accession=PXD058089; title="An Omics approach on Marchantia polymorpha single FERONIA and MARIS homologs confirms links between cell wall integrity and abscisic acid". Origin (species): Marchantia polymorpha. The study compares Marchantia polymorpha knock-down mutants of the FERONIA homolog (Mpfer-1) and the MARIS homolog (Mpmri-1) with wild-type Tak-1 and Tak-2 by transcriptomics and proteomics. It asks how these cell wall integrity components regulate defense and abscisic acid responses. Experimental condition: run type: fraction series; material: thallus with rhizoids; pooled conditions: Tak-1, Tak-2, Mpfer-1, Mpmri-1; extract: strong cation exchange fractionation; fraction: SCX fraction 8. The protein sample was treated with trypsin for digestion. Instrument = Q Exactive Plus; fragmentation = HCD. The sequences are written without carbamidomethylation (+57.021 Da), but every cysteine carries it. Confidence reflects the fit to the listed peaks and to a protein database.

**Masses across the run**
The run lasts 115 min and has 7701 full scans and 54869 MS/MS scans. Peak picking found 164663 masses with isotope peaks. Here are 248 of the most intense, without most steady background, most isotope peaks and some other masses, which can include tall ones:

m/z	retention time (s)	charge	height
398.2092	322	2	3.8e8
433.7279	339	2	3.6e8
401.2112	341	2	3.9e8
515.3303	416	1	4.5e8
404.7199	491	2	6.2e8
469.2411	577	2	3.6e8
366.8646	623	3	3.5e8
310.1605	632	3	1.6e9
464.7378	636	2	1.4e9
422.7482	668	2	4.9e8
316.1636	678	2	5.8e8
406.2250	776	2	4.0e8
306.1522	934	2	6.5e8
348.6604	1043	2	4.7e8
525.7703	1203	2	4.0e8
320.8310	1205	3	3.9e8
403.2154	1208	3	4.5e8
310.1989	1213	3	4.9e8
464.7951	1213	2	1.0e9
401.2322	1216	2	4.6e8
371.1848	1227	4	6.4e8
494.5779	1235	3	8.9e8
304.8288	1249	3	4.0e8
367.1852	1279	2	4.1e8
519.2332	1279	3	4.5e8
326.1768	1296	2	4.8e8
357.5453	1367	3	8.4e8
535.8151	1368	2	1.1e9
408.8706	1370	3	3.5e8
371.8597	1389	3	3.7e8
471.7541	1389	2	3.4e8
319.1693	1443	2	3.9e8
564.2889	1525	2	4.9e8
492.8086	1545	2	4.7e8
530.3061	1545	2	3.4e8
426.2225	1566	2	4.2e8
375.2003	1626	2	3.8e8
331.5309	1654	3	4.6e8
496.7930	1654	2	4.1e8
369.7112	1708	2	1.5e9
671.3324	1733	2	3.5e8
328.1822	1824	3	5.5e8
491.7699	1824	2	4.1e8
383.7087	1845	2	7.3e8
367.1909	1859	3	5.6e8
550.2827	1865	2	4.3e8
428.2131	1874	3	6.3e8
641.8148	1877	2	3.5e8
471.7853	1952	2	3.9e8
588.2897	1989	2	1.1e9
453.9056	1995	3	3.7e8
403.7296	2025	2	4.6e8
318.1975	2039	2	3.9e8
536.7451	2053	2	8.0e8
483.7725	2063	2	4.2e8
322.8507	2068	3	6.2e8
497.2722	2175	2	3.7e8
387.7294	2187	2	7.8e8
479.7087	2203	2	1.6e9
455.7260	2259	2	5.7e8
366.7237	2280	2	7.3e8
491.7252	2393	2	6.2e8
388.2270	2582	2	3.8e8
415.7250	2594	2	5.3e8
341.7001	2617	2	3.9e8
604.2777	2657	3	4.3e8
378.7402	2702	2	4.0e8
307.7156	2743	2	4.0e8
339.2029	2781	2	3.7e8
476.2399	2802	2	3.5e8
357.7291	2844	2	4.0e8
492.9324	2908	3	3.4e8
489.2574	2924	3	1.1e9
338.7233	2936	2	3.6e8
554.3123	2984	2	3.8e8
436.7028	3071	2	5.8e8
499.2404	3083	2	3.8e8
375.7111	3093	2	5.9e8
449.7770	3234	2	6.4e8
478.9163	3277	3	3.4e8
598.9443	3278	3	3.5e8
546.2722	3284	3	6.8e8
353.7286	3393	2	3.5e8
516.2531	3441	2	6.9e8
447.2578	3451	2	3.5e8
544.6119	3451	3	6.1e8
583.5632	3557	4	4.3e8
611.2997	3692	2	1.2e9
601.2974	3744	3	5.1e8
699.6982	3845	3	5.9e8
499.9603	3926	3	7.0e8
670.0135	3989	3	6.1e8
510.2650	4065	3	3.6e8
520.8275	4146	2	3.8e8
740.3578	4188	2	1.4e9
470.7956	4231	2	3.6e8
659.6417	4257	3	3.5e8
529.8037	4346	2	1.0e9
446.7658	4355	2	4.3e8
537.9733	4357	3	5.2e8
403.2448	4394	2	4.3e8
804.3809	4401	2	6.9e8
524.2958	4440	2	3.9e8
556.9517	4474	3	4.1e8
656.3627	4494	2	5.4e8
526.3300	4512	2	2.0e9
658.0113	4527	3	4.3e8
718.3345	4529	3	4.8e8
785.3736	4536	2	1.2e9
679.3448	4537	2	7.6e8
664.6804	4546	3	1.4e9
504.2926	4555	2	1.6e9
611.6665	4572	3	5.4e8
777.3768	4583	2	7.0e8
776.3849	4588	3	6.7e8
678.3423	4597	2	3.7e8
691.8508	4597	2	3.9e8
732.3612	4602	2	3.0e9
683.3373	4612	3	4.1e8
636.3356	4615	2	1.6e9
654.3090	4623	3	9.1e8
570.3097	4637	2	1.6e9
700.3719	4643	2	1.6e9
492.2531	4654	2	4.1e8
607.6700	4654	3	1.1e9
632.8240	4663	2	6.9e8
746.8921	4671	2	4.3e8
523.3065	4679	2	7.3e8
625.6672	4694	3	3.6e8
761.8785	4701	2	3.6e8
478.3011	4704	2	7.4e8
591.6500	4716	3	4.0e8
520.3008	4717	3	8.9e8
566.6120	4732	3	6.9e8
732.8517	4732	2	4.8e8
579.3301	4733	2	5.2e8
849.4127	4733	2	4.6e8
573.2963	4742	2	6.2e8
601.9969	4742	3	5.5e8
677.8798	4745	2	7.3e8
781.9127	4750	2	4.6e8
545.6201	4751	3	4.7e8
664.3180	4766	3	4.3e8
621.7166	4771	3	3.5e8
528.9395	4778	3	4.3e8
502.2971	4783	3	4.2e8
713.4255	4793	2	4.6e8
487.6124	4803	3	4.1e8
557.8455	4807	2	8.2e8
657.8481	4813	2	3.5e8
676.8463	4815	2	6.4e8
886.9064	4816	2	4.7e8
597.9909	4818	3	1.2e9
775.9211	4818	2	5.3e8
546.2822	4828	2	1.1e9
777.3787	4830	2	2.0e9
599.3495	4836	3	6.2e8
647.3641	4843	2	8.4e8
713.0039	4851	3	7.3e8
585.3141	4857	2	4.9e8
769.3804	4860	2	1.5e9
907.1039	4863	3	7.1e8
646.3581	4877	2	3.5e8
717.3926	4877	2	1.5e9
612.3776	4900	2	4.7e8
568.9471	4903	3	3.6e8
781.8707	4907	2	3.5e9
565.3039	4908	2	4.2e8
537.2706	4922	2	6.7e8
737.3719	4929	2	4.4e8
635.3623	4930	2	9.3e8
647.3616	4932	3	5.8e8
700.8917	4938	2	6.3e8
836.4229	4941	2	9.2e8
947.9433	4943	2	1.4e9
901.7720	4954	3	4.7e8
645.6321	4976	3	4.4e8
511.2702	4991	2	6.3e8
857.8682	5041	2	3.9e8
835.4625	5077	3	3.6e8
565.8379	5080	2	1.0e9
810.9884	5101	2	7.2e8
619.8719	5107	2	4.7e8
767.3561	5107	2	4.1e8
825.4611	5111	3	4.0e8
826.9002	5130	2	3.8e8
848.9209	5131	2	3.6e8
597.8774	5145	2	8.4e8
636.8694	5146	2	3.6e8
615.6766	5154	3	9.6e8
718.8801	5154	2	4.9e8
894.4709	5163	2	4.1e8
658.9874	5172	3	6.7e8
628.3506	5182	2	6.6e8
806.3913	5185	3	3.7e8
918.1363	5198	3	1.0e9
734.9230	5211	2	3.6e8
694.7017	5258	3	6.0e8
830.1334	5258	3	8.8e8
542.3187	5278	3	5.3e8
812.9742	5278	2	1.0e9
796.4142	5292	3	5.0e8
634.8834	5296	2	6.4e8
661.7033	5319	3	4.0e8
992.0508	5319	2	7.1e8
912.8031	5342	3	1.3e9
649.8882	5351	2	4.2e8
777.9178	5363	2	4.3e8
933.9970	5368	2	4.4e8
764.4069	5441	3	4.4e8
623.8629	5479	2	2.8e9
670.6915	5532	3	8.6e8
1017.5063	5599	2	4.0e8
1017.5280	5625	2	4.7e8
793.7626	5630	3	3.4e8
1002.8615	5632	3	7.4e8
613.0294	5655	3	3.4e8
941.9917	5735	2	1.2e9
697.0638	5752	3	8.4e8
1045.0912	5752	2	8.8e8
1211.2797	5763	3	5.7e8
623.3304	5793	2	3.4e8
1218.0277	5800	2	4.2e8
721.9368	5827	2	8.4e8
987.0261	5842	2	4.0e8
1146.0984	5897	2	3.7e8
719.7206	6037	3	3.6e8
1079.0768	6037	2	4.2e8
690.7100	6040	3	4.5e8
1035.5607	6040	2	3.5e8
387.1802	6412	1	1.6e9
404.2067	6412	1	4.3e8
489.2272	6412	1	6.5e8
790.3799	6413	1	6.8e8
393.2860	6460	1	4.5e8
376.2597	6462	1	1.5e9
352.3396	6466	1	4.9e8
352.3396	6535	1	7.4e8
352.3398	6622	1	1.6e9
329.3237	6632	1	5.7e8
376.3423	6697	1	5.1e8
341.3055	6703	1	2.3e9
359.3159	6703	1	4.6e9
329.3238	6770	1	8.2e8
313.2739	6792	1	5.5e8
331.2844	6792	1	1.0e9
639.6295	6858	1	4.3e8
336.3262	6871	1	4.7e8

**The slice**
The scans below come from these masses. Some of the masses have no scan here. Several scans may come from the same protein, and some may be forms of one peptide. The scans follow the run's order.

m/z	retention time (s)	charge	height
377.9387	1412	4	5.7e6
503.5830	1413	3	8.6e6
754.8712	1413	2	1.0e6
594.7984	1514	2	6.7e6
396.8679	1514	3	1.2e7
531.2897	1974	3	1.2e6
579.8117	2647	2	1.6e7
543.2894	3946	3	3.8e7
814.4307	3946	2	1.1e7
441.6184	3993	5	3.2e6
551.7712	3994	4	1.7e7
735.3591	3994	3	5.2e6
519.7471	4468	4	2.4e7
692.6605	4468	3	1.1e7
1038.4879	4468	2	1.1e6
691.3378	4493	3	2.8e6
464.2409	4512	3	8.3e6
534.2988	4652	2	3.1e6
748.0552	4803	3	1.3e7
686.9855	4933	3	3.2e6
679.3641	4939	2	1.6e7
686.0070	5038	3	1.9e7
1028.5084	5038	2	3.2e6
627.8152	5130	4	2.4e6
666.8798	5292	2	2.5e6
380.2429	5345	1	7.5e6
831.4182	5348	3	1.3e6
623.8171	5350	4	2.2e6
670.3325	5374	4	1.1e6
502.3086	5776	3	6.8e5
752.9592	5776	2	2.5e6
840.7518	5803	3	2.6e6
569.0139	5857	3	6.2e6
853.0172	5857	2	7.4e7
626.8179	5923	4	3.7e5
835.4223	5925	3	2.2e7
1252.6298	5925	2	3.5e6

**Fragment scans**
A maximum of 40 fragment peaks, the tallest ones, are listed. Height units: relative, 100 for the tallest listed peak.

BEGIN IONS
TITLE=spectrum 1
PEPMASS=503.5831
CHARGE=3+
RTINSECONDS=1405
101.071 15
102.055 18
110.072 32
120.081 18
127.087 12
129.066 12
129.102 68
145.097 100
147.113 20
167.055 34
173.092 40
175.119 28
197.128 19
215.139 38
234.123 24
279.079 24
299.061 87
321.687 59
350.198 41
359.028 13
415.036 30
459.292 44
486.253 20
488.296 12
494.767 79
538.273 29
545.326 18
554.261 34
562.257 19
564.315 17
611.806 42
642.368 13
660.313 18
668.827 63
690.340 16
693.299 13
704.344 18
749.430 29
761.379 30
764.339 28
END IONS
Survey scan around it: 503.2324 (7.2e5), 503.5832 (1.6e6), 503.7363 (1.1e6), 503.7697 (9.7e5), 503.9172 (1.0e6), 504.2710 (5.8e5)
Putative peptide: TANFADKAEEERK, probability 99%
Protein: Serpin domain-containing protein (Mp_1g00380, A0AAF6AJY0)
Peaks accounted for: 102.06 imm. E, 120.08 imm. F, 129.10 y1-18, 145.10 a2, 147.11 y1, 173.09 b2, 538.27 y9^2+, 611.81 y10^2+, 660.31 y11-17^2+, 668.83 y11^2+, 690.34 y5, 704.34 y12^2+, 761.38 y6

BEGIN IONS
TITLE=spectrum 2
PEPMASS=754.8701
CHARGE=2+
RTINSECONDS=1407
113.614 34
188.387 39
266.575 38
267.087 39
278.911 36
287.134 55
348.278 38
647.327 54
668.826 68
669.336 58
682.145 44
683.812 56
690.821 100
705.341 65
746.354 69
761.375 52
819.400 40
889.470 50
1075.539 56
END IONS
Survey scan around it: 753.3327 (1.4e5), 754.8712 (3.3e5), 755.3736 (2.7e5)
Putative peptide: TANFADKAEEERK, probability 99%
Protein: Serpin domain-containing protein (Mp_1g00380, A0AAF6AJY0)
Peaks accounted for: 287.13 b3, 668.83 y11^2+, 746.35 p-17^2+, 761.38 y6, 819.40 b8, 889.47 y7, 1075.54 y9

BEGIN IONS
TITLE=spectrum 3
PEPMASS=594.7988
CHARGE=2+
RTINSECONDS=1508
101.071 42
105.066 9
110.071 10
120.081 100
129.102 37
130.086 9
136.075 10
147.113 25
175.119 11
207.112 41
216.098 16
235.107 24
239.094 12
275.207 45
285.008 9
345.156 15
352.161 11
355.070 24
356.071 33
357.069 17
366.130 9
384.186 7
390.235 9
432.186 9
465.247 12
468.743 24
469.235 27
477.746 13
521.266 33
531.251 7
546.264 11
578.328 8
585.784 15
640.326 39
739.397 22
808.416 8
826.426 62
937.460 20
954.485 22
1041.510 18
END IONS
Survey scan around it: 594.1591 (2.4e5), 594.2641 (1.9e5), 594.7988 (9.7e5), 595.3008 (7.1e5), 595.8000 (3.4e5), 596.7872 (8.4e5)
Putative peptide: FSQSVSYDKK, probability 99%
Protein: argininosuccinate lyase (AXG93_1923s1120, A0A176VFI1)
Peaks accounted for: 101.07 imm. Q, 120.08 imm. F, 129.10 y1-18, 130.09 y1-17, 136.08 imm. Y, 147.11 y1, 207.11 a2, 216.10 SQ internal, 235.11 b2, 275.21 y2, 345.16 b3-18, 366.13 SYD internal, 390.24 y3, 432.19 b4-18, 468.74 y8-18^2+, 469.24 y8-17^2+, 477.75 y8^2+, 521.27 y9^2+, 531.25 b5-18, 585.78 p-18^2+, 640.33 y5, 739.40 y6, 808.42 y7-18, 826.43 y7, 937.46 y8-17, 954.49 y8, 1041.51 y9

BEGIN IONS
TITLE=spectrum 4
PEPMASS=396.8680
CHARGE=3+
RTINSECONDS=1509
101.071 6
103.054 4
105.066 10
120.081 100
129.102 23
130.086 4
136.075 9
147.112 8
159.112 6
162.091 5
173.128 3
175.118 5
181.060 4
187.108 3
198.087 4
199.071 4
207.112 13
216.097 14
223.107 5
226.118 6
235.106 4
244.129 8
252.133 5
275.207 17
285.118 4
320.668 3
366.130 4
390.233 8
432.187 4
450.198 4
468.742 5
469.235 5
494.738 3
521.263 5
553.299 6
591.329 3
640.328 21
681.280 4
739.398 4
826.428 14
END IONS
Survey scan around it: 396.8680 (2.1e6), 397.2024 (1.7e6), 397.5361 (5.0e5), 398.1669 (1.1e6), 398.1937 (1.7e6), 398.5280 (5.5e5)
The same neutral mass as scan 3, at another charge and at about the same time. Recurring here: that scan's b2, y1, y2, y3, y5, y6, y7 and y9^2+.
Putative peptide: FSQSVSYDKK, probability 99%
Protein: argininosuccinate lyase (AXG93_1923s1120, A0A176VFI1)
Peaks accounted for: 101.07 imm. Q, 120.08 imm. F, 129.10 y1-18, 130.09 y1-17, 136.08 imm. Y, 147.11 y1, 187.11 y3-17^2+, 198.09 SQ-18 internal, 207.11 a2, 216.10 SQ internal, 235.11 b2, 244.13 DK internal, 275.21 y2, 320.67 y5^2+, 366.13 SYD internal, 390.23 y3, 432.19 b4-18, 450.20 b4, 468.74 y8-18^2+, 469.24 y8-17^2+, 521.26 y9^2+, 553.30 y4, 640.33 y5, 739.40 y6, 826.43 y7

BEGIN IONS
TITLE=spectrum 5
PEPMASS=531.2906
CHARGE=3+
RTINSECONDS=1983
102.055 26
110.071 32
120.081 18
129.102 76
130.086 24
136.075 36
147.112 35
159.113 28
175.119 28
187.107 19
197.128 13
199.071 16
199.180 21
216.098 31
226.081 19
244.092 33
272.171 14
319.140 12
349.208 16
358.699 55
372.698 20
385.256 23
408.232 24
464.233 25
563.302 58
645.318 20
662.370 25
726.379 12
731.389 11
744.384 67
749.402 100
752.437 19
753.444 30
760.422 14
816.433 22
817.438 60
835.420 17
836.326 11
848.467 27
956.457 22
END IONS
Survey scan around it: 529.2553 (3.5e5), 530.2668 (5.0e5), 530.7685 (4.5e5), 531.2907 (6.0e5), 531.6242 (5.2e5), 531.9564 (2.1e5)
Putative peptide: KKEDSGVVSVVDTTK, probability 99%
Protein: U2A'/phosphoprotein 32 family A C-terminal domain-containing protein (AXG93_2675s1040, A0A176VQV7)
Peaks accounted for: 102.06 imm. E, 129.10 b2^2+, 130.09 y1-17, 147.11 y1, 159.11 VS-28 internal, 187.11 VS internal, 349.21 y3, 372.70 b7^2+, 464.23 y4, 563.30 y5, 645.32 b6, 662.37 y6, 726.38 b7-18, 731.39 y7-18, 744.38 b7, 749.40 y7, 848.47 y8

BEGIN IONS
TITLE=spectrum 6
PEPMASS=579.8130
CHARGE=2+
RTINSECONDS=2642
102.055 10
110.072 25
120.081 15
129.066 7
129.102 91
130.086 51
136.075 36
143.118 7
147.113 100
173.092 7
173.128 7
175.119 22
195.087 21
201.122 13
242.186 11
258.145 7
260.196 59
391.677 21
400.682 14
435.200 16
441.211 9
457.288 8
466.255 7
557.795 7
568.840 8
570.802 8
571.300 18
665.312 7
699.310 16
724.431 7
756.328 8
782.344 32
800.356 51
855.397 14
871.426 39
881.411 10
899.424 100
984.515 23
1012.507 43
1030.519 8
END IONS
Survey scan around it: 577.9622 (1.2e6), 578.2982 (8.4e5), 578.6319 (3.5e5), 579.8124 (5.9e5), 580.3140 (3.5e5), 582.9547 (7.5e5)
Putative peptide: RYDTYTVLK, probability 99%
Protein: Serpin domain-containing protein (Mp_1g00380, A0AAF6AJY0)
Peaks accounted for: 129.10 y1-18, 130.09 y1-17, 136.08 imm. Y, 147.11 y1, 173.13 TV-28 internal, 201.12 TV internal, 242.19 y2-18, 260.20 y2, 391.68 b6-18^2+, 400.68 b6^2+, 435.20 b3, 441.21 b7-18^2+, 570.80 p-18^2+, 571.30 p-17^2+, 699.31 b5, 782.34 b6-18, 800.36 b6, 871.43 a7, 881.41 b7-18, 899.42 b7, 984.52 a8, 1012.51 b8

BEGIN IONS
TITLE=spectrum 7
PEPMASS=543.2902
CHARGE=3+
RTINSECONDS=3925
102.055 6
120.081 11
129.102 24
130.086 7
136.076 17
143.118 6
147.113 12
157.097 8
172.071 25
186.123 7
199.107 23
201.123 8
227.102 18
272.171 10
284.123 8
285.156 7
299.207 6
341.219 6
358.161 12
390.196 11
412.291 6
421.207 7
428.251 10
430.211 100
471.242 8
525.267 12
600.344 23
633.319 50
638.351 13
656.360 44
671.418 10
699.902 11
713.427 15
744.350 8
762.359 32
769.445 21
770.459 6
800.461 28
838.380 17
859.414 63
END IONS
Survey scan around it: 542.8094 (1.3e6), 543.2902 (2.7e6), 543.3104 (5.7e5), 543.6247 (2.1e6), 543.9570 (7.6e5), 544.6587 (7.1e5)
Putative peptide: GKIEDLLPEGSVNEK, probability 99%
Protein: Serpin domain-containing protein (Mp_1g00380, A0AAF6AJY0)
Peaks accounted for: 102.06 imm. E, 129.10 y1-18, 130.09 y1-17, 147.11 y1, 186.12 b2, 199.11 PE-28 internal, 227.10 PE internal, 284.12 PEG internal, 299.21 b3, 358.16 IED internal, 390.20 y3, 421.21 y8-18^2+, 428.25 b4, 430.21 y8^2+, 471.24 IEDL internal, 525.27 b5-18, 633.32 y6, 638.35 b6-18, 656.36 b6, 744.35 y7-18, 762.36 y7, 769.45 b7, 859.41 y8
Probable second peptide in the scan: GNLSITNLPR [z=2] - 172.07 b2, 272.17 y2, 285.16 b3, 600.34 y5, 713.43 y6, 800.46 y7

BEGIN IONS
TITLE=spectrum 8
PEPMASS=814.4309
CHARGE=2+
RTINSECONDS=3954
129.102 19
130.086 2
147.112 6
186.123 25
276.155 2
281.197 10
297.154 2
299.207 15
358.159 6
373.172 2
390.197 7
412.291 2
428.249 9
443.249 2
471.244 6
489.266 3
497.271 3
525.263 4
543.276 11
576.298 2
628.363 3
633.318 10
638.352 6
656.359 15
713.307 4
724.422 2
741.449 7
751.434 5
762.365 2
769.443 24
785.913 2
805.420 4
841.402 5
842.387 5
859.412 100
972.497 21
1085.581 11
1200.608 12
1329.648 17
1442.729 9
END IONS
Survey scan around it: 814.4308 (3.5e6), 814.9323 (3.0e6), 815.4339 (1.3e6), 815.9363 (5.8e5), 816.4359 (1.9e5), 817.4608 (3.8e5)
The same neutral mass as scan 7, at another charge and at about the same time. The peaks in common include scan 7's b4, b6, b7, y1, y3, y6, y7 and y8.
Putative peptide: GKIEDLLPEGSVNEK, probability 99%
Protein: Serpin domain-containing protein (Mp_1g00380, A0AAF6AJY0)
Peaks accounted for: 129.10 y1-18, 130.09 y1-17, 147.11 y1, 186.12 b2, 276.16 y2, 281.20 b3-18, 299.21 b3, 358.16 IED internal, 373.17 y3-17, 390.20 y3, 428.25 b4, 471.24 IEDL internal, 489.27 y4, 525.26 b5-18, 543.28 b5, 576.30 y5, 628.36 a6, 633.32 y6, 638.35 b6-18, 656.36 b6, 741.45 a7, 751.43 b7-18, 762.37 y7, 769.44 b7, 785.91 y14^2+, 805.42 p-18^2+, 841.40 y8-18, 842.39 y8-17, 859.41 y8, 972.50 y9, 1085.58 y10, 1200.61 y11, 1329.65 y12, 1442.73 y13

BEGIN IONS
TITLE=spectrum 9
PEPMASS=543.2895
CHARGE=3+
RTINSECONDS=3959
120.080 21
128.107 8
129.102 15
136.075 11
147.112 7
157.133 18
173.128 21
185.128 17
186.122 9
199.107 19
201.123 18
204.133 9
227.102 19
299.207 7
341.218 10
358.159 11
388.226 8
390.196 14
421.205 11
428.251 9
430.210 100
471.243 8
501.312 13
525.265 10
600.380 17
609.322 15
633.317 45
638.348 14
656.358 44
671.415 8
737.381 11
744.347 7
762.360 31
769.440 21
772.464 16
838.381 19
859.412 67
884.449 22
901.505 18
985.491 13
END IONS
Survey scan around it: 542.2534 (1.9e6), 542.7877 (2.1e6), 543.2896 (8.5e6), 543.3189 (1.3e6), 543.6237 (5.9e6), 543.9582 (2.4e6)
The same neutral mass as scan 8, in a different charge state and at about the same time. Shared peaks include scan 8's b4, b6, b7, y1, y3, y6, y7 and y8.
Putative peptide: GKIEDLLPEGSVNEK, probability 99%
Protein: Serpin domain-containing protein (Mp_1g00380, A0AAF6AJY0)
Peaks accounted for: 129.10 y1-18, 147.11 y1, 186.12 b2, 199.11 PE-28 internal, 227.10 PE internal, 299.21 b3, 358.16 IED internal, 390.20 y3, 421.21 y8-18^2+, 428.25 b4, 430.21 y8^2+, 471.24 IEDL internal, 525.27 b5-18, 633.32 y6, 638.35 b6-18, 656.36 b6, 744.35 y7-18, 762.36 y7, 769.44 b7, 859.41 y8

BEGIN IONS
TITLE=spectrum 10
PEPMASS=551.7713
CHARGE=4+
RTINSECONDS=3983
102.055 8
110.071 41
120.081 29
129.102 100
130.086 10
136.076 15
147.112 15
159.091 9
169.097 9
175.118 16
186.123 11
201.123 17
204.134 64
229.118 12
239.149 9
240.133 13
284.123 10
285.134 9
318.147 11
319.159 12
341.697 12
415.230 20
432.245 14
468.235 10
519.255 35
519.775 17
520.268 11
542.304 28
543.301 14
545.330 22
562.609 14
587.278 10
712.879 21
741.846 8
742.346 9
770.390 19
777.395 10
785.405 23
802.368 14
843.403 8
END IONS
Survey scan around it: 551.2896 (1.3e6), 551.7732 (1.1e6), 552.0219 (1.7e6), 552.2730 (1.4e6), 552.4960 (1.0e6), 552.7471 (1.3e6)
Putative peptide: KQFDPADTKNDDFHLLDGK, probability 99%
Protein: Serpin domain-containing protein (Mp_1g00380, A0AAF6AJY0)
Peaks accounted for: 110.07 imm. H, 120.08 b2-18^2+, 129.10 y1-18, 130.09 y1-17, 147.11 y1, 169.10 PA internal, 186.12 y2-18, 201.12 LD-28 internal, 204.13 y2, 229.12 LD internal, 239.15 b2-18, 240.13 b2-17, 284.12 DPA internal, 285.13 FH internal, 319.16 y3, 341.70 y6^2+, 415.23 y7^2+, 432.25 y4, 468.24 y12^3+, 519.26 b4, 545.33 y5, 562.61 y15^3+, 587.28 y10^2+, 802.37 b7, 843.40 y15^2+

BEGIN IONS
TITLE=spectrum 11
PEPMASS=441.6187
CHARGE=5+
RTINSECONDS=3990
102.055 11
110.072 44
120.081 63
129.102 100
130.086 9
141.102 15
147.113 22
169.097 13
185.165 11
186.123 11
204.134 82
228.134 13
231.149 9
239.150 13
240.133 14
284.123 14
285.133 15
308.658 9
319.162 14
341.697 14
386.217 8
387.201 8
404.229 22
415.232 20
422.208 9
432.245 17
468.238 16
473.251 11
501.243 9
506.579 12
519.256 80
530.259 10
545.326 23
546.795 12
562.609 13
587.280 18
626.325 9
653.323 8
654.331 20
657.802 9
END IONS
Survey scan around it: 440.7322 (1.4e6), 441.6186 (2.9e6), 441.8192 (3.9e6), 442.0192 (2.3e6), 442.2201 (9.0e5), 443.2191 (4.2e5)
The same neutral mass as scan 10, at another charge and at about the same time. Shared peaks include that scan's y3, y4, y5, y6^2+, y7^2+, y10^2+, y12^3+ and y15^3+.
Putative peptide: KQFDPADTKNDDFHLLDGK, probability 99%
Protein: Serpin domain-containing protein (Mp_1g00380, A0AAF6AJY0)
Peaks accounted for: 110.07 imm. H, 120.08 b2-18^2+, 129.10 y1-18, 130.09 y1-17, 141.10 PA-28 internal, 147.11 y1, 169.10 PA internal, 186.12 y2-18, 204.13 y2, 228.13 y6^3+, 239.15 b2-18, 240.13 b2-17, 284.12 DPA internal, 285.13 FH internal, 308.66 b5^2+, 319.16 y3, 341.70 y6^2+, 386.22 b3-18, 387.20 b3-17, 404.23 b3, 415.23 y7^2+, 432.25 y4, 468.24 y12^3+, 501.24 b4-18, 506.58 y13^3+, 519.26 b4, 530.26 y9^2+, 545.33 y5, 562.61 y15^3+, 587.28 y10^2+

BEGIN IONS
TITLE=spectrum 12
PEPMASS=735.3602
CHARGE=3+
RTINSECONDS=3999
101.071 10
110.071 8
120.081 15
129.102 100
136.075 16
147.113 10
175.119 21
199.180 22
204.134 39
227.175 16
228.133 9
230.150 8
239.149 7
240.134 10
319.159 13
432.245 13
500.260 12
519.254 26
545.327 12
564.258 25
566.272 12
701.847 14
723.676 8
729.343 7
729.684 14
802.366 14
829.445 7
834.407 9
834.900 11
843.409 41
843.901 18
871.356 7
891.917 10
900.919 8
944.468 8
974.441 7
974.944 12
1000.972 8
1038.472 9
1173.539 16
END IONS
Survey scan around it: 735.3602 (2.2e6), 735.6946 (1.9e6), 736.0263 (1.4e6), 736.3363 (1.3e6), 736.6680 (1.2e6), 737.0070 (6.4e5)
Same neutral mass as scan 11, in a different charge state and at about the same time. Shared peaks include scan 11's b4, y1, y2, y3, y4 and y5.
Putative peptide: KQFDPADTKNDDFHLLDGK, probability 99%
Protein: Serpin domain-containing protein (Mp_1g00380, A0AAF6AJY0)
Peaks accounted for: 101.07 imm. Q, 110.07 imm. H, 120.08 b2-18^2+, 129.10 y1-18, 147.11 y1, 199.18 LL-28 internal, 204.13 y2, 227.18 LL internal, 230.15 TK internal, 239.15 b2-18, 240.13 b2-17, 319.16 y3, 432.25 y4, 519.25 b4, 545.33 y5, 701.85 y12^2+, 729.34 p-18^3+, 729.68 p-17^3+, 802.37 b7, 829.45 y7, 834.41 y15-18^2+, 834.90 y15-17^2+, 843.41 y15^2+, 891.92 y16-18^2+, 900.92 y16^2+, 944.47 y8, 974.44 y17^2+, 974.94 y17^2+ isotope, 1000.97 b17^2+, 1038.47 y18^2+, 1173.54 y10

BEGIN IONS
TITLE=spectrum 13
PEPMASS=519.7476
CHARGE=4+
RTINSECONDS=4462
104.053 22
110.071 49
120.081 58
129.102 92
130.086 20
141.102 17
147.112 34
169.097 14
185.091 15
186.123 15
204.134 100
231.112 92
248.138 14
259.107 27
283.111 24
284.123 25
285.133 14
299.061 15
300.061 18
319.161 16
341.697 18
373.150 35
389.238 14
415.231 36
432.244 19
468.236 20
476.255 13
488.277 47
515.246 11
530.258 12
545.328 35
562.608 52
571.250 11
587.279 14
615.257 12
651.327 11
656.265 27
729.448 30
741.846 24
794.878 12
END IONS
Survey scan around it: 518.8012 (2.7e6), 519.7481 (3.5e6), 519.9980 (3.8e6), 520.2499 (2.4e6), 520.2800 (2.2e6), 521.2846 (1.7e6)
Against scan 10, this peptide measures about 128.09 Da lighter. The peaks in common include that scan's y3, y4, y5, y6^2+, y7^2+, y10^2+, y12^3+ and y15^3+.
Putative peptide: QFDPADTKNDDFHLLDGK, probability 99%
Protein: Serpin domain-containing protein (Mp_1g00380, A0AAF6AJY0)
Peaks accounted for: 110.07 imm. H, 120.08 imm. F, 129.10 y1-18, 130.09 y1-17, 141.10 PA-28 internal, 147.11 y1, 169.10 PA internal, 186.12 y2-18, 204.13 y2, 248.14 a2, 259.11 b2-17, 284.12 DPA internal, 285.13 FH internal, 319.16 y3, 341.70 y6^2+, 373.15 b3-18, 415.23 y7^2+, 432.24 y4, 468.24 y12^3+, 515.25 p-18^4+, 530.26 y9^2+, 545.33 y5, 562.61 y15^3+, 587.28 y10^2+, 615.26 b11-18^2+, 651.33 y11^2+, 656.27 b6-18, 794.88 y14^2+

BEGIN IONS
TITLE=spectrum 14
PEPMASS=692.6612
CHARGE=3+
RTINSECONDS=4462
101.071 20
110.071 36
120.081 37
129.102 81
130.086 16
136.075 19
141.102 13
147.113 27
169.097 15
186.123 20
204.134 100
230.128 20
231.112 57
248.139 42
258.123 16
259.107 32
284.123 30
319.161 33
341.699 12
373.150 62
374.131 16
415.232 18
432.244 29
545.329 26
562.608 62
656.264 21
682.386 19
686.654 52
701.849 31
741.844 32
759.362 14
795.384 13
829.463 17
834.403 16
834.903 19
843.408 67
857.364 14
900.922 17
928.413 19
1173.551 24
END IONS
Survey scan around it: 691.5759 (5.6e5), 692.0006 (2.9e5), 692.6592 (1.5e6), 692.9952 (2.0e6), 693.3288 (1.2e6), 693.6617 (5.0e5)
The same neutral mass as scan 13, in a different charge state and at about the same time. Shared peaks include scan 13's y1, y2, y3, y4, y5, y6^2+, y7^2+ and y15^3+.
Putative peptide: QFDPADTKNDDFHLLDGK, probability 99%
Protein: Serpin domain-containing protein (Mp_1g00380, A0AAF6AJY0)
Peaks accounted for: 101.07 a1, 110.07 imm. H, 120.08 imm. F, 129.10 y1-18, 130.09 y1-17, 141.10 PA-28 internal, 147.11 y1, 169.10 PA internal, 186.12 y2-18, 204.13 y2, 248.14 a2, 258.12 b2-18, 259.11 b2-17, 284.12 DPA internal, 319.16 y3, 341.70 y6^2+, 373.15 b3-18, 374.13 b3-17, 415.23 y7^2+, 432.24 y4, 545.33 y5, 562.61 y15^3+, 656.26 b6-18, 682.39 y6, 686.65 p-18^3+, 701.85 y12^2+, 759.36 y13^2+, 829.46 y7, 834.40 y15-18^2+, 834.90 y15-17^2+, 843.41 y15^2+, 900.92 y16^2+, 928.41 b16-17^2+, 1173.55 y10

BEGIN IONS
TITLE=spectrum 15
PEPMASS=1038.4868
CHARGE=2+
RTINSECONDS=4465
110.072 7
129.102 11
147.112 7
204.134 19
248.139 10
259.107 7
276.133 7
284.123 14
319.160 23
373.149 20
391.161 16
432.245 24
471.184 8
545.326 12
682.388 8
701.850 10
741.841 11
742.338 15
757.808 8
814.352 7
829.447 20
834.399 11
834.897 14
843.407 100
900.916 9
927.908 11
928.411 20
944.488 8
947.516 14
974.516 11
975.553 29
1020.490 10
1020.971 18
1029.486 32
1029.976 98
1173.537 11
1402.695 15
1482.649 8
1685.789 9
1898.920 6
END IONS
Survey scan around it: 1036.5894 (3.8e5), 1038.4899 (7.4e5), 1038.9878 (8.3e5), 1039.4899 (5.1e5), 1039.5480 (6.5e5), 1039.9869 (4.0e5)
The same neutral mass as scan 13, in a different charge state and at about the same time. The peaks in common include that scan's y1, y2, y3, y4 and y5.
Putative peptide: QFDPADTKNDDFHLLDGK, probability 99%
Protein: Serpin domain-containing protein (Mp_1g00380, A0AAF6AJY0)
Peaks accounted for: 110.07 imm. H, 129.10 y1-18, 147.11 y1, 204.13 y2, 248.14 a2, 259.11 b2-17, 276.13 b2, 284.12 DPA internal, 319.16 y3, 373.15 b3-18, 391.16 b3, 432.25 y4, 471.18 b4-17, 545.33 y5, 682.39 y6, 701.85 y12^2+, 757.81 b13-17^2+, 814.35 b14-17^2+, 829.45 y7, 834.40 y15-18^2+, 834.90 y15-17^2+, 843.41 y15^2+, 900.92 y16^2+, 927.91 b16-18^2+, 928.41 b16-17^2+, 944.49 y8, 1029.49 p-18^2+, 1029.98 p-17^2+, 1173.54 y10, 1402.70 y12, 1685.79 y15

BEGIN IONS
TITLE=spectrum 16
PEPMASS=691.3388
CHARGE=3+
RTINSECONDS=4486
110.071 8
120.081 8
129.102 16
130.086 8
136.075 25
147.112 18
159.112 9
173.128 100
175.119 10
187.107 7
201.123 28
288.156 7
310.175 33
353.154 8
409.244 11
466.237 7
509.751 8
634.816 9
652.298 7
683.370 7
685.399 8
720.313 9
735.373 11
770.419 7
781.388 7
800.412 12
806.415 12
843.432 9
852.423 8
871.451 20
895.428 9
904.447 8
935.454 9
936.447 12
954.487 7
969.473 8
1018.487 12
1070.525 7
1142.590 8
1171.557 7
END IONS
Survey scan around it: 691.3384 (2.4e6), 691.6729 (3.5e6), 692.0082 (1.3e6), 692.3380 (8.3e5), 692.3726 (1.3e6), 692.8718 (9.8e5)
Putative peptide: SLSAGHLDATTM[Oxidation]ADYLVYK, probability 99%
Protein: argininosuccinate lyase (AXG93_1923s1120, A0A176VFI1)
Peaks accounted for: 110.07 imm. H, 129.10 y1-18, 130.09 y1-17, 136.08 imm. Y, 147.11 y1, 173.13 a2, 201.12 b2, 288.16 b3, 310.18 y2, 353.15 SAGH internal, 409.24 y3, 509.75 y8^2+, 685.40 y5, 781.39 b8, 800.41 y6, 852.42 b9, 871.45 y7, 904.45 y17-64^2+, 935.45 b10-18, 936.45 y17^2+, 954.49 y8-64, 1018.49 y8

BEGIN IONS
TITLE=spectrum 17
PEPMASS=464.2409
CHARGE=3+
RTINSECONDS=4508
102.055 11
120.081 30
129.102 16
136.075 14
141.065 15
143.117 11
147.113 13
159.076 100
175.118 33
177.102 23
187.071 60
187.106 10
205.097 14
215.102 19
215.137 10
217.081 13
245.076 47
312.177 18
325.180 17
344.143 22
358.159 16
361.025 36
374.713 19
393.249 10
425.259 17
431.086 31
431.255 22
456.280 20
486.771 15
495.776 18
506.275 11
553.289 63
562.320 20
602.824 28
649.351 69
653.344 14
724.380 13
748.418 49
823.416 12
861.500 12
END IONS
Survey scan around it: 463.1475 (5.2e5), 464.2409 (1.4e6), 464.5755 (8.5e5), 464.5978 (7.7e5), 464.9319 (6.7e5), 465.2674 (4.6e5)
Putative peptide: DAVDEIVSHIHR, probability 99%
Protein: argininosuccinate lyase (AXG93_1923s1120, A0A176VFI1)
Peaks accounted for: 102.06 imm. E, 159.08 a2, 175.12 y1, 187.07 b2, 187.11 VS internal, 215.10 VD internal, 217.08 DE-28 internal, 245.08 DE internal, 312.18 y2, 325.18 y5^2+, 344.14 VDE internal, 358.16 DEI internal, 374.71 y6^2+, 425.26 y3, 431.26 y7^2+, 486.77 y8-18^2+, 495.78 y8^2+, 553.29 y9^2+, 562.32 y4, 602.82 y10^2+, 649.35 y5, 748.42 y6, 861.50 y7

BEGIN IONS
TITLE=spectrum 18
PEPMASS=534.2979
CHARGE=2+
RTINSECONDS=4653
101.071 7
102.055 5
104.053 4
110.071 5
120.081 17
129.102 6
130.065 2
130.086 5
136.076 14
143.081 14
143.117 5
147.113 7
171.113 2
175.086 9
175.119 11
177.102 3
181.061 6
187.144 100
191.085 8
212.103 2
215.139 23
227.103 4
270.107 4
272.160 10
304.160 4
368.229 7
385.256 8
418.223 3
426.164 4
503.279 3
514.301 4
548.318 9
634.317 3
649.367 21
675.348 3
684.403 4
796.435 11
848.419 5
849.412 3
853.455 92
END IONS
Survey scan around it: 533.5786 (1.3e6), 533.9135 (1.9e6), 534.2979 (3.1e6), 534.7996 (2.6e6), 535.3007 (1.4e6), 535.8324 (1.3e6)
Putative peptide: TLGFTYPLR, probability 99%
Protein: argininosuccinate lyase (AXG93_1923s1120, A0A176VFI1)
Peaks accounted for: 120.08 imm. F, 136.08 imm. Y, 143.12 LG-28 internal, 171.11 LG internal, 175.12 y1, 187.14 a2, 215.14 b2, 272.16 b3, 368.23 y3-17, 385.26 y3, 418.22 y7-18^2+, 548.32 y4, 649.37 y5, 796.44 y6, 853.46 y7

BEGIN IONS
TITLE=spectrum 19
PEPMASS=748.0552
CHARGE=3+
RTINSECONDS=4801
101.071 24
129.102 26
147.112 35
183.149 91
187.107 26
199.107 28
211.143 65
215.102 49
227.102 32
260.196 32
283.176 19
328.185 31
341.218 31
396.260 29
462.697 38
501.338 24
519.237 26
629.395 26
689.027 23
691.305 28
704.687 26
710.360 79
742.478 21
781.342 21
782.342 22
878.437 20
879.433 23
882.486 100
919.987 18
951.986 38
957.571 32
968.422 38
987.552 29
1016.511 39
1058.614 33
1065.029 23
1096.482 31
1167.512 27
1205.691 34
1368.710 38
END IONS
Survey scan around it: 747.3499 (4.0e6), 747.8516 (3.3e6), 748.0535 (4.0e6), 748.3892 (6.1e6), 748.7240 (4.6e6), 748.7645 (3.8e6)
Putative peptide: LPEGEVM[Oxidation]HQFTSQIQGAILK, probability 99%
Protein: Serpin domain-containing protein (Mp_1g00380, A0AAF6AJY0)
Peaks accounted for: 101.07 imm. Q, 129.10 y1-18, 147.11 y1, 183.15 a2, 211.14 b2, 260.20 y2, 501.34 y5, 519.24 b9^2+, 629.40 y6, 710.36 y19^3+, 742.48 y7, 919.99 y17-64^2+, 951.99 y17^2+, 957.57 y9, 1016.51 y18^2+, 1058.61 y10, 1065.03 y19^2+, 1167.51 b10-17, 1205.69 y11

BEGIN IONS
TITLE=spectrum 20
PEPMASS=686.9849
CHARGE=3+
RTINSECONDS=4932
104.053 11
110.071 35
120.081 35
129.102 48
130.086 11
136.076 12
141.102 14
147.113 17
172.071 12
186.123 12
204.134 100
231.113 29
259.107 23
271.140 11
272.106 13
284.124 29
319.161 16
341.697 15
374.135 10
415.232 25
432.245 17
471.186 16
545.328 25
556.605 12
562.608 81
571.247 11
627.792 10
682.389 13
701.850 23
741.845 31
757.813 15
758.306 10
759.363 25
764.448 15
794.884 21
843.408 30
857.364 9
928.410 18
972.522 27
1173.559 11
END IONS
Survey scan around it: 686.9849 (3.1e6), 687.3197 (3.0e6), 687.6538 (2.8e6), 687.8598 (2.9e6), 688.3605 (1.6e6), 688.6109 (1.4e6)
Compared with scan 15, the neutral mass is about 17.03 Da lighter. The peaks in common include that scan's y2, y3, y4, y5, y6, y10, y12^2+ and y15^2+. Moved by the same mass: that scan's b2 to 259.11, b3 to 374.14.
Putative peptide: [Gln->pyro-Glu]-QFDPADTKNDDFHLLDGK, probability 99%
Protein: Serpin domain-containing protein (Mp_1g00380, A0AAF6AJY0)
Peaks accounted for: 110.07 imm. H, 120.08 imm. F, 129.10 y1-18, 130.09 y1-17, 147.11 y1, 186.12 y2-18, 204.13 y2, 231.11 a2, 259.11 b2, 284.12 DPA internal, 319.16 y3, 341.70 y6^2+, 374.14 b3, 415.23 y7^2+, 432.25 y4, 471.19 b4, 545.33 y5, 562.61 y15^3+, 682.39 y6, 701.85 y12^2+, 757.81 b13^2+, 758.31 b7, 759.36 y13^2+, 794.88 y14^2+, 843.41 y15^2+, 928.41 b16^2+, 1173.56 y10

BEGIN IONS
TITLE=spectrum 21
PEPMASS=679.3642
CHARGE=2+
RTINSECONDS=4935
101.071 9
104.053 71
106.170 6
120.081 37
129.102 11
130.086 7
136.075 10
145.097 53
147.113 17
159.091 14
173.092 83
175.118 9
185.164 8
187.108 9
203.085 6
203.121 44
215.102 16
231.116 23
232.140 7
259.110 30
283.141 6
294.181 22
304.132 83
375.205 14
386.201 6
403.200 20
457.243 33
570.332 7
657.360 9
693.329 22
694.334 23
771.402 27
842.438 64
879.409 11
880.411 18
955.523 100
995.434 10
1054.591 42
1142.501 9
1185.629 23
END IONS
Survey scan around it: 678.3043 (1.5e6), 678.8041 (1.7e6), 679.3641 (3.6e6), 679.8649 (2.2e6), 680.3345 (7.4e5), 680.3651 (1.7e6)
Putative peptide: TAMVLANSLYFK, probability 99%
Protein: Serpin domain-containing protein (Mp_1g00380, A0AAF6AJY0)
Peaks accounted for: 104.05 imm. M, 120.08 imm. F, 129.10 y1-18, 130.09 y1-17, 136.08 imm. Y, 145.10 a2, 147.11 y1, 173.09 b2, 203.09 AM internal, 203.12 MV-28 internal, 231.12 MV internal, 294.18 y2, 304.13 b3, 375.21 a4, 386.20 y6^2+, 403.20 b4, 457.24 y3, 570.33 y4, 657.36 y5, 771.40 y6, 842.44 y7, 955.52 y8, 1054.59 y9, 1185.63 y10

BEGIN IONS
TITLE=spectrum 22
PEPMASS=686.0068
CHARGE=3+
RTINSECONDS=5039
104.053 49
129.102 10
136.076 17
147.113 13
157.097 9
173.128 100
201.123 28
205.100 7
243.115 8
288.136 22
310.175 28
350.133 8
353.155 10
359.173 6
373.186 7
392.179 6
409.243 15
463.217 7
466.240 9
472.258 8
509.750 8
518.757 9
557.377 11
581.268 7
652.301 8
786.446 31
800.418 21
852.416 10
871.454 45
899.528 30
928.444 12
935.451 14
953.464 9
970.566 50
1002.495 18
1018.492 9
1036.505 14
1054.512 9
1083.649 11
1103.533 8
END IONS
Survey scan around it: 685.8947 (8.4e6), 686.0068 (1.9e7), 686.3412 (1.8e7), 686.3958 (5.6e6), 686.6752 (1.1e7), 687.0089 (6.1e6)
Against scan 16, this peptide measures about 16.00 Da lighter. Recurring here: that scan's b2, b9, y1, y2, y3, y6 and y7. Shifted by that mass, divided by the ion's charge: scan 16's y8 to 1002.50, y17^2+ to 928.44.
Putative peptide: SLSAGHLDATTMADYLVYK, probability 99%
Protein: argininosuccinate lyase (AXG93_1923s1120, A0A176VFI1)
Peaks accounted for: 104.05 imm. M, 129.10 y1-18, 136.08 imm. Y, 147.11 y1, 173.13 a2, 201.12 b2, 310.18 y2, 350.13 ADY internal, 353.16 SAGH internal, 392.18 DYL internal, 409.24 y3, 463.22 ADYL internal, 518.76 b11-18^2+, 800.42 y6, 852.42 b9, 871.45 y7, 928.44 y17^2+, 935.45 b10-18, 953.46 b10, 1002.50 y8, 1036.51 b11-18, 1054.51 b11, 1103.53 y9
Probable second peptide in the scan: VGMIAINDGIVLR [z=2] - 157.10 b2, 288.14 b3, 472.26 b5, 557.38 y5, 786.45 y7, 899.53 y8, 970.57 y9, 1083.65 y10

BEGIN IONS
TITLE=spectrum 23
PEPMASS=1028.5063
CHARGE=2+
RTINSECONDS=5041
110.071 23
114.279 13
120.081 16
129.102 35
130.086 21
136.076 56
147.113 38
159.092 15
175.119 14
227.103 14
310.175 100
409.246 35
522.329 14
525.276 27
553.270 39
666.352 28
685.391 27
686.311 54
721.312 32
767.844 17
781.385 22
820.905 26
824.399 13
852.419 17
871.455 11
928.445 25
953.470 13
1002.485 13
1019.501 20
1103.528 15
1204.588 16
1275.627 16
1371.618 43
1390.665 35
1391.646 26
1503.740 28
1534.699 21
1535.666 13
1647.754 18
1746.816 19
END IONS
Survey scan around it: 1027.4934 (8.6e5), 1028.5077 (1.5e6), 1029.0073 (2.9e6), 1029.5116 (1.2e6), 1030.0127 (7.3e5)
The same neutral mass as scan 22, at another charge and at about the same time. Shared peaks include that scan's b10, y1, y2, y3, y7, y8, y9 and y17^2+.
Putative peptide: SLSAGHLDATTMADYLVYK, probability 99%
Protein: argininosuccinate lyase (AXG93_1923s1120, A0A176VFI1)
Peaks accounted for: 110.07 imm. H, 129.10 y1-18, 130.09 y1-17, 136.08 imm. Y, 147.11 y1, 310.18 y2, 409.25 y3, 522.33 y4, 525.28 a6, 553.27 b6, 666.35 b7, 685.39 y5, 686.31 b14^2+, 767.84 b15^2+, 781.39 b8, 820.91 y14^2+, 824.40 b16^2+, 852.42 b9, 871.46 y7, 928.45 y17^2+, 953.47 b10, 1002.49 y8, 1019.50 p-18^2+, 1103.53 y9, 1204.59 y10, 1275.63 y11, 1371.62 b14, 1390.67 y12, 1503.74 y13, 1534.70 b15, 1647.75 b16, 1746.82 b17

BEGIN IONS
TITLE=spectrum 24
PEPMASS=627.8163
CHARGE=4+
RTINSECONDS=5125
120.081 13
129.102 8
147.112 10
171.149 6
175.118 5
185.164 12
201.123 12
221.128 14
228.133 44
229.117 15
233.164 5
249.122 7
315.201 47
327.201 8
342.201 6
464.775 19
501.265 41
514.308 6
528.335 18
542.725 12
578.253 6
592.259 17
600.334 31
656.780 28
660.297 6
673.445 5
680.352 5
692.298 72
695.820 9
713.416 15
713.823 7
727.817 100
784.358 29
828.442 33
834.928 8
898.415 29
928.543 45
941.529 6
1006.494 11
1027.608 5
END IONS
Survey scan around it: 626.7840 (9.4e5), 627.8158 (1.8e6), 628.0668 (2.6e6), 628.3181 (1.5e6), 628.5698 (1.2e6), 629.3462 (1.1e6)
Putative peptide: ADREDVHM[Oxidation]NVEAALIDLVGEPAK, probability 99%
Protein: argininosuccinate lyase (AXG93_1923s1120, A0A176VFI1)
Peaks accounted for: 129.10 y1-18, 147.11 y1, 201.12 y2-17, 229.12 VE internal, 315.20 y3, 342.20 LID internal, 501.27 y5, 542.73 b9^2+, 592.26 b10^2+, 600.33 y6, 656.78 b11^2+, 692.30 b12^2+, 713.42 y7, 727.82 b13^2+, 784.36 b14^2+, 828.44 y8, 834.93 y16-17^2+, 898.42 b16^2+, 941.53 y9

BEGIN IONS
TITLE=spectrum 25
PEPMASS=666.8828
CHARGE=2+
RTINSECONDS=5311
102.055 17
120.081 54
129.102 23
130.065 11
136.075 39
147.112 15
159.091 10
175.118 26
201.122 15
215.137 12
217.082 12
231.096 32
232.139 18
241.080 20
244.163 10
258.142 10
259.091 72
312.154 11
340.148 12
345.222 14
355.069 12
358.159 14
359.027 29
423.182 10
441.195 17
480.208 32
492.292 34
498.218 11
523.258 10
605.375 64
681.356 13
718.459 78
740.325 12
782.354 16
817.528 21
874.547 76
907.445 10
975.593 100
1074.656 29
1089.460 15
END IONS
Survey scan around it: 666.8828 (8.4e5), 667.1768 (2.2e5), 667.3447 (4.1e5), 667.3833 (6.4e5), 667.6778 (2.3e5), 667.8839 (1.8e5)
Putative peptide: EEVTGVILFIGR, probability 99%
Protein: Serpin domain-containing protein (Mp_1g00380, A0AAF6AJY0)
Peaks accounted for: 102.06 a1, 120.08 imm. F, 175.12 y1, 201.12 VT internal, 231.10 a2, 232.14 y2, 241.08 b2-18, 258.14 VTG internal, 259.09 b2, 340.15 b3-18, 345.22 y3, 358.16 b3, 441.20 b4-18, 492.29 y4, 498.22 b5-18, 605.38 y5, 718.46 y6, 817.53 y7, 874.55 y8, 975.59 y9, 1074.66 y10

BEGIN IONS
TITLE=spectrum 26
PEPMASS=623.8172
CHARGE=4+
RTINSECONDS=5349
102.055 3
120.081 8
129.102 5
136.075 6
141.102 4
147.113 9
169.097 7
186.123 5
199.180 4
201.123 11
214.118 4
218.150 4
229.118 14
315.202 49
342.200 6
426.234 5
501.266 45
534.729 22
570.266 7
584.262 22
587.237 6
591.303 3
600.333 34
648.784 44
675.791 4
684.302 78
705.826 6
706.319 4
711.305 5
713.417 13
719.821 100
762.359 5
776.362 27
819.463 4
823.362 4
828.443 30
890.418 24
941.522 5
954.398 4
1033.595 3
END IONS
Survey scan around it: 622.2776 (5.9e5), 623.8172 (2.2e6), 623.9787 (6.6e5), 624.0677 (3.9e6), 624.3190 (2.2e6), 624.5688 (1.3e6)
Compared with scan 24, this peptide measures about 16.00 Da lighter. The peaks in common include that scan's y1, y3, y5, y6, y7, y8 and y9. Shifted by that mass, divided by the ion's charge: scan 24's b9^2+ to 534.73, b10^2+ to 584.26, b11^2+ to 648.78, b12^2+ to 684.30, b13^2+ to 719.82.
Putative peptide: ADREDVHMNVEAALIDLVGEPAK, probability 99%
Protein: argininosuccinate lyase (AXG93_1923s1120, A0A176VFI1)
Peaks accounted for: 102.06 imm. E, 129.10 y1-18, 141.10 PA-28 internal, 147.11 y1, 169.10 PA internal, 186.12 NV-28 internal, 201.12 y2-17, 214.12 NV internal, 218.15 y2, 229.12 VE internal, 315.20 y3, 342.20 LID internal, 426.23 y4-18, 501.27 y5, 534.73 b9^2+, 584.26 b10^2+, 587.24 b5, 600.33 y6, 648.78 b11^2+, 675.79 b12-17^2+, 684.30 b12^2+, 711.31 b13-17^2+, 713.42 y7, 719.82 b13^2+, 776.36 b14^2+, 823.36 b7, 828.44 y8, 890.42 b16^2+, 941.52 y9, 954.40 b8

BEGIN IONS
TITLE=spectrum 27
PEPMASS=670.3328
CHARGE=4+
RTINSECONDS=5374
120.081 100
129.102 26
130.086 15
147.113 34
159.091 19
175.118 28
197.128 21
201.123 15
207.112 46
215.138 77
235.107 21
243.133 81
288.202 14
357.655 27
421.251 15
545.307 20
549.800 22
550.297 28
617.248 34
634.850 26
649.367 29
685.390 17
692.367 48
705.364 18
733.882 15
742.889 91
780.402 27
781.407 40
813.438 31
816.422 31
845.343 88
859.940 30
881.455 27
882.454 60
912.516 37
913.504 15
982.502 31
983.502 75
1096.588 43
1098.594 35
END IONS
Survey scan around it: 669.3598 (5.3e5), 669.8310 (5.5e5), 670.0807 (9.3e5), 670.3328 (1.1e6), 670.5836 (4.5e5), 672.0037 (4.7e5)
Putative peptide: DGSDKGGPMLSFTN[Deamidated]GLWVDHSLTLK via the M+2 peak, probability 90%
Protein: Serpin domain-containing protein (Mp_1g00380, A0AAF6AJY0)
Peaks accounted for: 120.08 imm. F, 129.10 y1-18, 130.09 y1-17, 147.11 y1, 159.09 imm. W, 197.13 LT-18 internal, 201.12 LS internal, 207.11 SF-28 internal, 215.14 LT internal, 235.11 SF internal, 357.66 b8^2+, 549.80 y9^2+, 550.30 y9^2+ isotope, 617.25 b7, 634.85 y11^2+, 692.37 y12^2+, 733.88 y13-18^2+, 742.89 y13^2+, 813.44 y7, 816.42 y14^2+, 845.34 b9, 859.94 y15^2+, 912.52 y8, 1098.59 y9

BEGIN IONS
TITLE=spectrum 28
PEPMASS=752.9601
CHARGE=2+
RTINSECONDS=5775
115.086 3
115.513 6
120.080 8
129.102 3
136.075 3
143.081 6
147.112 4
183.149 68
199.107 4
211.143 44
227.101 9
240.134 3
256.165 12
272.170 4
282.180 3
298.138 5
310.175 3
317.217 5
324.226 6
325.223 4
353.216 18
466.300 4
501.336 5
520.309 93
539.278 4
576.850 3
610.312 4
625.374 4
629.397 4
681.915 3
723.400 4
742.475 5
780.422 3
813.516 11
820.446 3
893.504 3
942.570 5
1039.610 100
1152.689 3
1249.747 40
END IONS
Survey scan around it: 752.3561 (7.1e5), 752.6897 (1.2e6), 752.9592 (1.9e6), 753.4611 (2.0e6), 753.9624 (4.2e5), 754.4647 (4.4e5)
Putative peptide: AAIPIPEALQALGLK, probability 99%
Protein: Serpin domain-containing protein (Mp_1g00380, A0AAF6AJY0)
Peaks accounted for: 115.09 a2, 129.10 y1-18, 143.08 b2, 147.11 y1, 183.15 IP-28 internal, 199.11 PE-28 internal, 211.14 IP internal, 227.10 PE internal, 256.17 b3, 282.18 AIP internal, 298.14 PEA internal, 317.22 y3, 324.23 IPI internal, 325.22 a4, 353.22 b4, 466.30 b5, 501.34 y5, 520.31 y10^2+, 539.28 PEALQ internal, 576.85 y11^2+, 625.37 y12^2+, 629.40 y6, 681.92 y13^2+, 742.48 y7, 813.52 y8, 1039.61 y10, 1152.69 y11, 1249.75 y12

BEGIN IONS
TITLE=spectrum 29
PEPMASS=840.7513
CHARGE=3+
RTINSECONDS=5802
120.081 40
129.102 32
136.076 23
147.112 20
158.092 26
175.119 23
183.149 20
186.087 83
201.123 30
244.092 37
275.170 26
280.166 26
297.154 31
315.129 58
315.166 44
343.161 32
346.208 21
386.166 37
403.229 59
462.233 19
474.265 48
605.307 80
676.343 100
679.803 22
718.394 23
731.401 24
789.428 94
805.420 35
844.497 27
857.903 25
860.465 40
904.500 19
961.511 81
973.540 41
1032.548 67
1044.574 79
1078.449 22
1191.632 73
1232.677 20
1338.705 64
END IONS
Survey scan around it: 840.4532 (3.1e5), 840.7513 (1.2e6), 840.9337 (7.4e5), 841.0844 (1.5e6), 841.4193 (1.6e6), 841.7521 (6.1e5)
Putative peptide: NAEASGNSLM[Oxidation]SPISIATALAMAGAGAK, probability 99%
Protein: Serpin domain-containing protein (Mp_1g00380, A0AAF6AJY0)
Peaks accounted for: 129.10 y1-18, 147.11 y1, 158.09 a2, 186.09 b2, 201.12 y2-17, 275.17 y3, 297.15 NSL-18 internal, 315.13 b3, 315.17 NSL internal, 346.21 y4, 386.17 b4, 403.23 y5, 474.27 y6, 605.31 y7, 676.34 y8, 789.43 y9, 860.47 y10, 961.51 y11, 1032.55 y12, 1078.45 b11

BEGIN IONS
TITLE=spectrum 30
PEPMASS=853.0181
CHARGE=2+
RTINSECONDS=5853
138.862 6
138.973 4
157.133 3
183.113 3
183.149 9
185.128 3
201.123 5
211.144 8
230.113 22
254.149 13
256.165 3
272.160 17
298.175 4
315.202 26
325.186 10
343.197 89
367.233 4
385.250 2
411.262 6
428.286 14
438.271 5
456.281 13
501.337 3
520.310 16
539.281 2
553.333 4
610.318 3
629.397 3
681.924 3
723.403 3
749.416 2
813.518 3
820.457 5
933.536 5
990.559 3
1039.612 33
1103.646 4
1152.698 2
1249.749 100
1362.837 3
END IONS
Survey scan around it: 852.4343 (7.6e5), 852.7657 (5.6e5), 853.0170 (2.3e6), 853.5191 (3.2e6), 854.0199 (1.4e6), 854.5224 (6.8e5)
Against scan 28, this peptide measures about 200.12 Da heavier. The peaks in common include that scan's y5, y6, y8, y10, y10^2+, y11, y12 and y13^2+. Shifted by that mass: that scan's b2 to 343.20 (b4 here), b3 to 456.28 (b5 here), b4 to 553.33 (b6 here).
Putative peptide: ISAAIPIPEALQALGLK, probability 99%
Protein: Serpin domain-containing protein (Mp_1g00380, A0AAF6AJY0)
Peaks accounted for: 157.13 AI-28 internal, 183.11 b2-18, 183.15 IP-28 internal, 185.13 AI internal, 201.12 b2, 211.14 IP internal, 230.11 SAA internal, 254.15 b3-18, 256.17 AAI internal, 272.16 b3, 315.20 a4, 325.19 b4-18, 343.20 b4, 428.29 a5, 438.27 b5-18, 456.28 b5, 501.34 y5, 520.31 y10^2+, 539.28 PEALQ internal, 553.33 b6, 610.32 PEALQA internal, 629.40 y6, 681.92 y13^2+, 813.52 y8, 1039.61 y10, 1152.70 y11, 1249.75 y12, 1362.84 y13

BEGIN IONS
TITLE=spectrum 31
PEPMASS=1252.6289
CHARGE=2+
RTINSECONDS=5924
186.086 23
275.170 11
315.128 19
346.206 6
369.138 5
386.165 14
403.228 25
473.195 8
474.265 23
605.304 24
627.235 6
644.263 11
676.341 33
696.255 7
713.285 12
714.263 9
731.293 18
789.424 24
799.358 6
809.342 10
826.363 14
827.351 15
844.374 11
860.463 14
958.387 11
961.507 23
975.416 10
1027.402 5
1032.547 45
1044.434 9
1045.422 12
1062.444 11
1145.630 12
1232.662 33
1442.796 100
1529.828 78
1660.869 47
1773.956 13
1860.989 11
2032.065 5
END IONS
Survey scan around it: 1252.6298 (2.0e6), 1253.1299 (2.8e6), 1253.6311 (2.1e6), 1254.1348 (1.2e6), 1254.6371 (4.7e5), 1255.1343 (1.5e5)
Against scan 29, the neutral mass is about 15.99 Da lighter. Shared peaks include that scan's y5, y6, y7, y8, y9, y10, y11 and y12. Moved by the same mass: scan 29's b11 to 1062.44.
Putative peptide: NAEASGNSLMSPISIATALAMAGAGAK, probability 99%
Protein: Serpin domain-containing protein (Mp_1g00380, A0AAF6AJY0)
Peaks accounted for: 186.09 b2, 275.17 y3, 315.13 b3, 346.21 y4, 369.14 b4-17, 386.17 b4, 403.23 y5, 473.20 b5, 474.27 y6, 605.30 y7, 627.24 b7-17, 644.26 b7, 676.34 y8, 713.29 b8-18, 714.26 b8-17, 731.29 b8, 789.42 y9, 826.36 b9-18, 827.35 b9-17, 844.37 b9, 860.46 y10, 958.39 b10-17, 961.51 y11, 975.42 b10, 1032.55 y12, 1044.43 b11-18, 1045.42 b11-17, 1062.44 b11, 1145.63 y13, 1232.66 y14, 1442.80 y16, 1529.83 y17, 1660.87 y18, 1773.96 y19, 1860.99 y20

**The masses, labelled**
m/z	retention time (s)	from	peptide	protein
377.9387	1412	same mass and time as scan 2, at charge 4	TANFADKAEEERK	Serpin domain-containing protein (A0AAF6AJY0)
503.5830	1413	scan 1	TANFADKAEEERK	Serpin domain-containing protein (A0AAF6AJY0)
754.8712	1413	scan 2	TANFADKAEEERK	Serpin domain-containing protein (A0AAF6AJY0)
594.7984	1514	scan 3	FSQSVSYDKK	argininosuccinate lyase (A0A176VFI1)
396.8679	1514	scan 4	FSQSVSYDKK	argininosuccinate lyase (A0A176VFI1)
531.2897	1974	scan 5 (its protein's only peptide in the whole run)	KKEDSGVVSVVDTTK	U2A'/phosphoprotein 32 family A C-terminal domain-containing protein (A0A176VQV7) (rests on one peptide)
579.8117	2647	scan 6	RYDTYTVLK	Serpin domain-containing protein (A0AAF6AJY0)
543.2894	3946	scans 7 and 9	GKIEDLLPEGSVNEK	Serpin domain-containing protein (A0AAF6AJY0)
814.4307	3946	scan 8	GKIEDLLPEGSVNEK	Serpin domain-containing protein (A0AAF6AJY0)
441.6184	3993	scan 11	KQFDPADTKNDDFHLLDGK	Serpin domain-containing protein (A0AAF6AJY0)
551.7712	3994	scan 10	KQFDPADTKNDDFHLLDGK	Serpin domain-containing protein (A0AAF6AJY0)
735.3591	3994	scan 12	KQFDPADTKNDDFHLLDGK	Serpin domain-containing protein (A0AAF6AJY0)
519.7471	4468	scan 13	QFDPADTKNDDFHLLDGK	Serpin domain-containing protein (A0AAF6AJY0)
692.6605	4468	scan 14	QFDPADTKNDDFHLLDGK	Serpin domain-containing protein (A0AAF6AJY0)
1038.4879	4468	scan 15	QFDPADTKNDDFHLLDGK	Serpin domain-containing protein (A0AAF6AJY0)
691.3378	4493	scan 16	SLSAGHLDATTM[Oxidation]ADYLVYK	argininosuccinate lyase (A0A176VFI1)
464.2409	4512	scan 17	DAVDEIVSHIHR	argininosuccinate lyase (A0A176VFI1)
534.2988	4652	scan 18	TLGFTYPLR	argininosuccinate lyase (A0A176VFI1)
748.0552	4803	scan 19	LPEGEVM[Oxidation]HQFTSQIQGAILK	Serpin domain-containing protein (A0AAF6AJY0)
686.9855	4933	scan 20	[Gln->pyro-Glu]-QFDPADTKNDDFHLLDGK	Serpin domain-containing protein (A0AAF6AJY0)
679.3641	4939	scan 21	TAMVLANSLYFK	Serpin domain-containing protein (A0AAF6AJY0)
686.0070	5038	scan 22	SLSAGHLDATTMADYLVYK	argininosuccinate lyase (A0A176VFI1)
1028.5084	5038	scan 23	SLSAGHLDATTMADYLVYK	argininosuccinate lyase (A0A176VFI1)
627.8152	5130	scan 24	ADREDVHM[Oxidation]NVEAALIDLVGEPAK	argininosuccinate lyase (A0A176VFI1)
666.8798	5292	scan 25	EEVTGVILFIGR	Serpin domain-containing protein (A0AAF6AJY0)
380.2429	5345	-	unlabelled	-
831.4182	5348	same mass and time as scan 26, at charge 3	ADREDVHMNVEAALIDLVGEPAK	argininosuccinate lyase (A0A176VFI1)
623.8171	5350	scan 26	ADREDVHMNVEAALIDLVGEPAK	argininosuccinate lyase (A0A176VFI1)
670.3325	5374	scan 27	DGSDKGGPMLSFTN[Deamidated]GLWVDHSLTLK via the M+2 peak	Serpin domain-containing protein (A0AAF6AJY0)
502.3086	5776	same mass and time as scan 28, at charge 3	AAIPIPEALQALGLK	Serpin domain-containing protein (A0AAF6AJY0)
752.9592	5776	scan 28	AAIPIPEALQALGLK	Serpin domain-containing protein (A0AAF6AJY0)
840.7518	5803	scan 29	NAEASGNSLM[Oxidation]SPISIATALAMAGAGAK	Serpin domain-containing protein (A0AAF6AJY0)
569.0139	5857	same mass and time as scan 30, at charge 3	ISAAIPIPEALQALGLK	Serpin domain-containing protein (A0AAF6AJY0)
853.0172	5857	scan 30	ISAAIPIPEALQALGLK	Serpin domain-containing protein (A0AAF6AJY0)
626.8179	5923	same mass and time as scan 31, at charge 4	NAEASGNSLMSPISIATALAMAGAGAK	Serpin domain-containing protein (A0AAF6AJY0)
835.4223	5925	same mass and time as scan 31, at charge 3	NAEASGNSLMSPISIATALAMAGAGAK	Serpin domain-containing protein (A0AAF6AJY0)
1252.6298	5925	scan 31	NAEASGNSLMSPISIATALAMAGAGAK	Serpin domain-containing protein (A0AAF6AJY0)

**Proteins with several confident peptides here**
- Scans 1, 2, 6, 7, 8, 9, 10, 11, 12, 13, 14, 15, 19, 20, 21, 25, 27, 28, 29, 30 and 31: 12 peptides of Serpin domain-containing protein (Mp_1g00380, A0AAF6AJY0). These scans cover residues 25-51, 64-108, 125-137, 149-175, 180-198, 215-223, 283-299 and 374-385 of its 393 residues.
- Scans 3, 4, 16, 17, 18, 22, 23, 24 and 26: 5 peptides of argininosuccinate lyase (AXG93_1923s1120, A0A176VFI1). These scans cover residues 84-93, 143-165, 187-198, 279-287 and 423-441 of its 530 residues.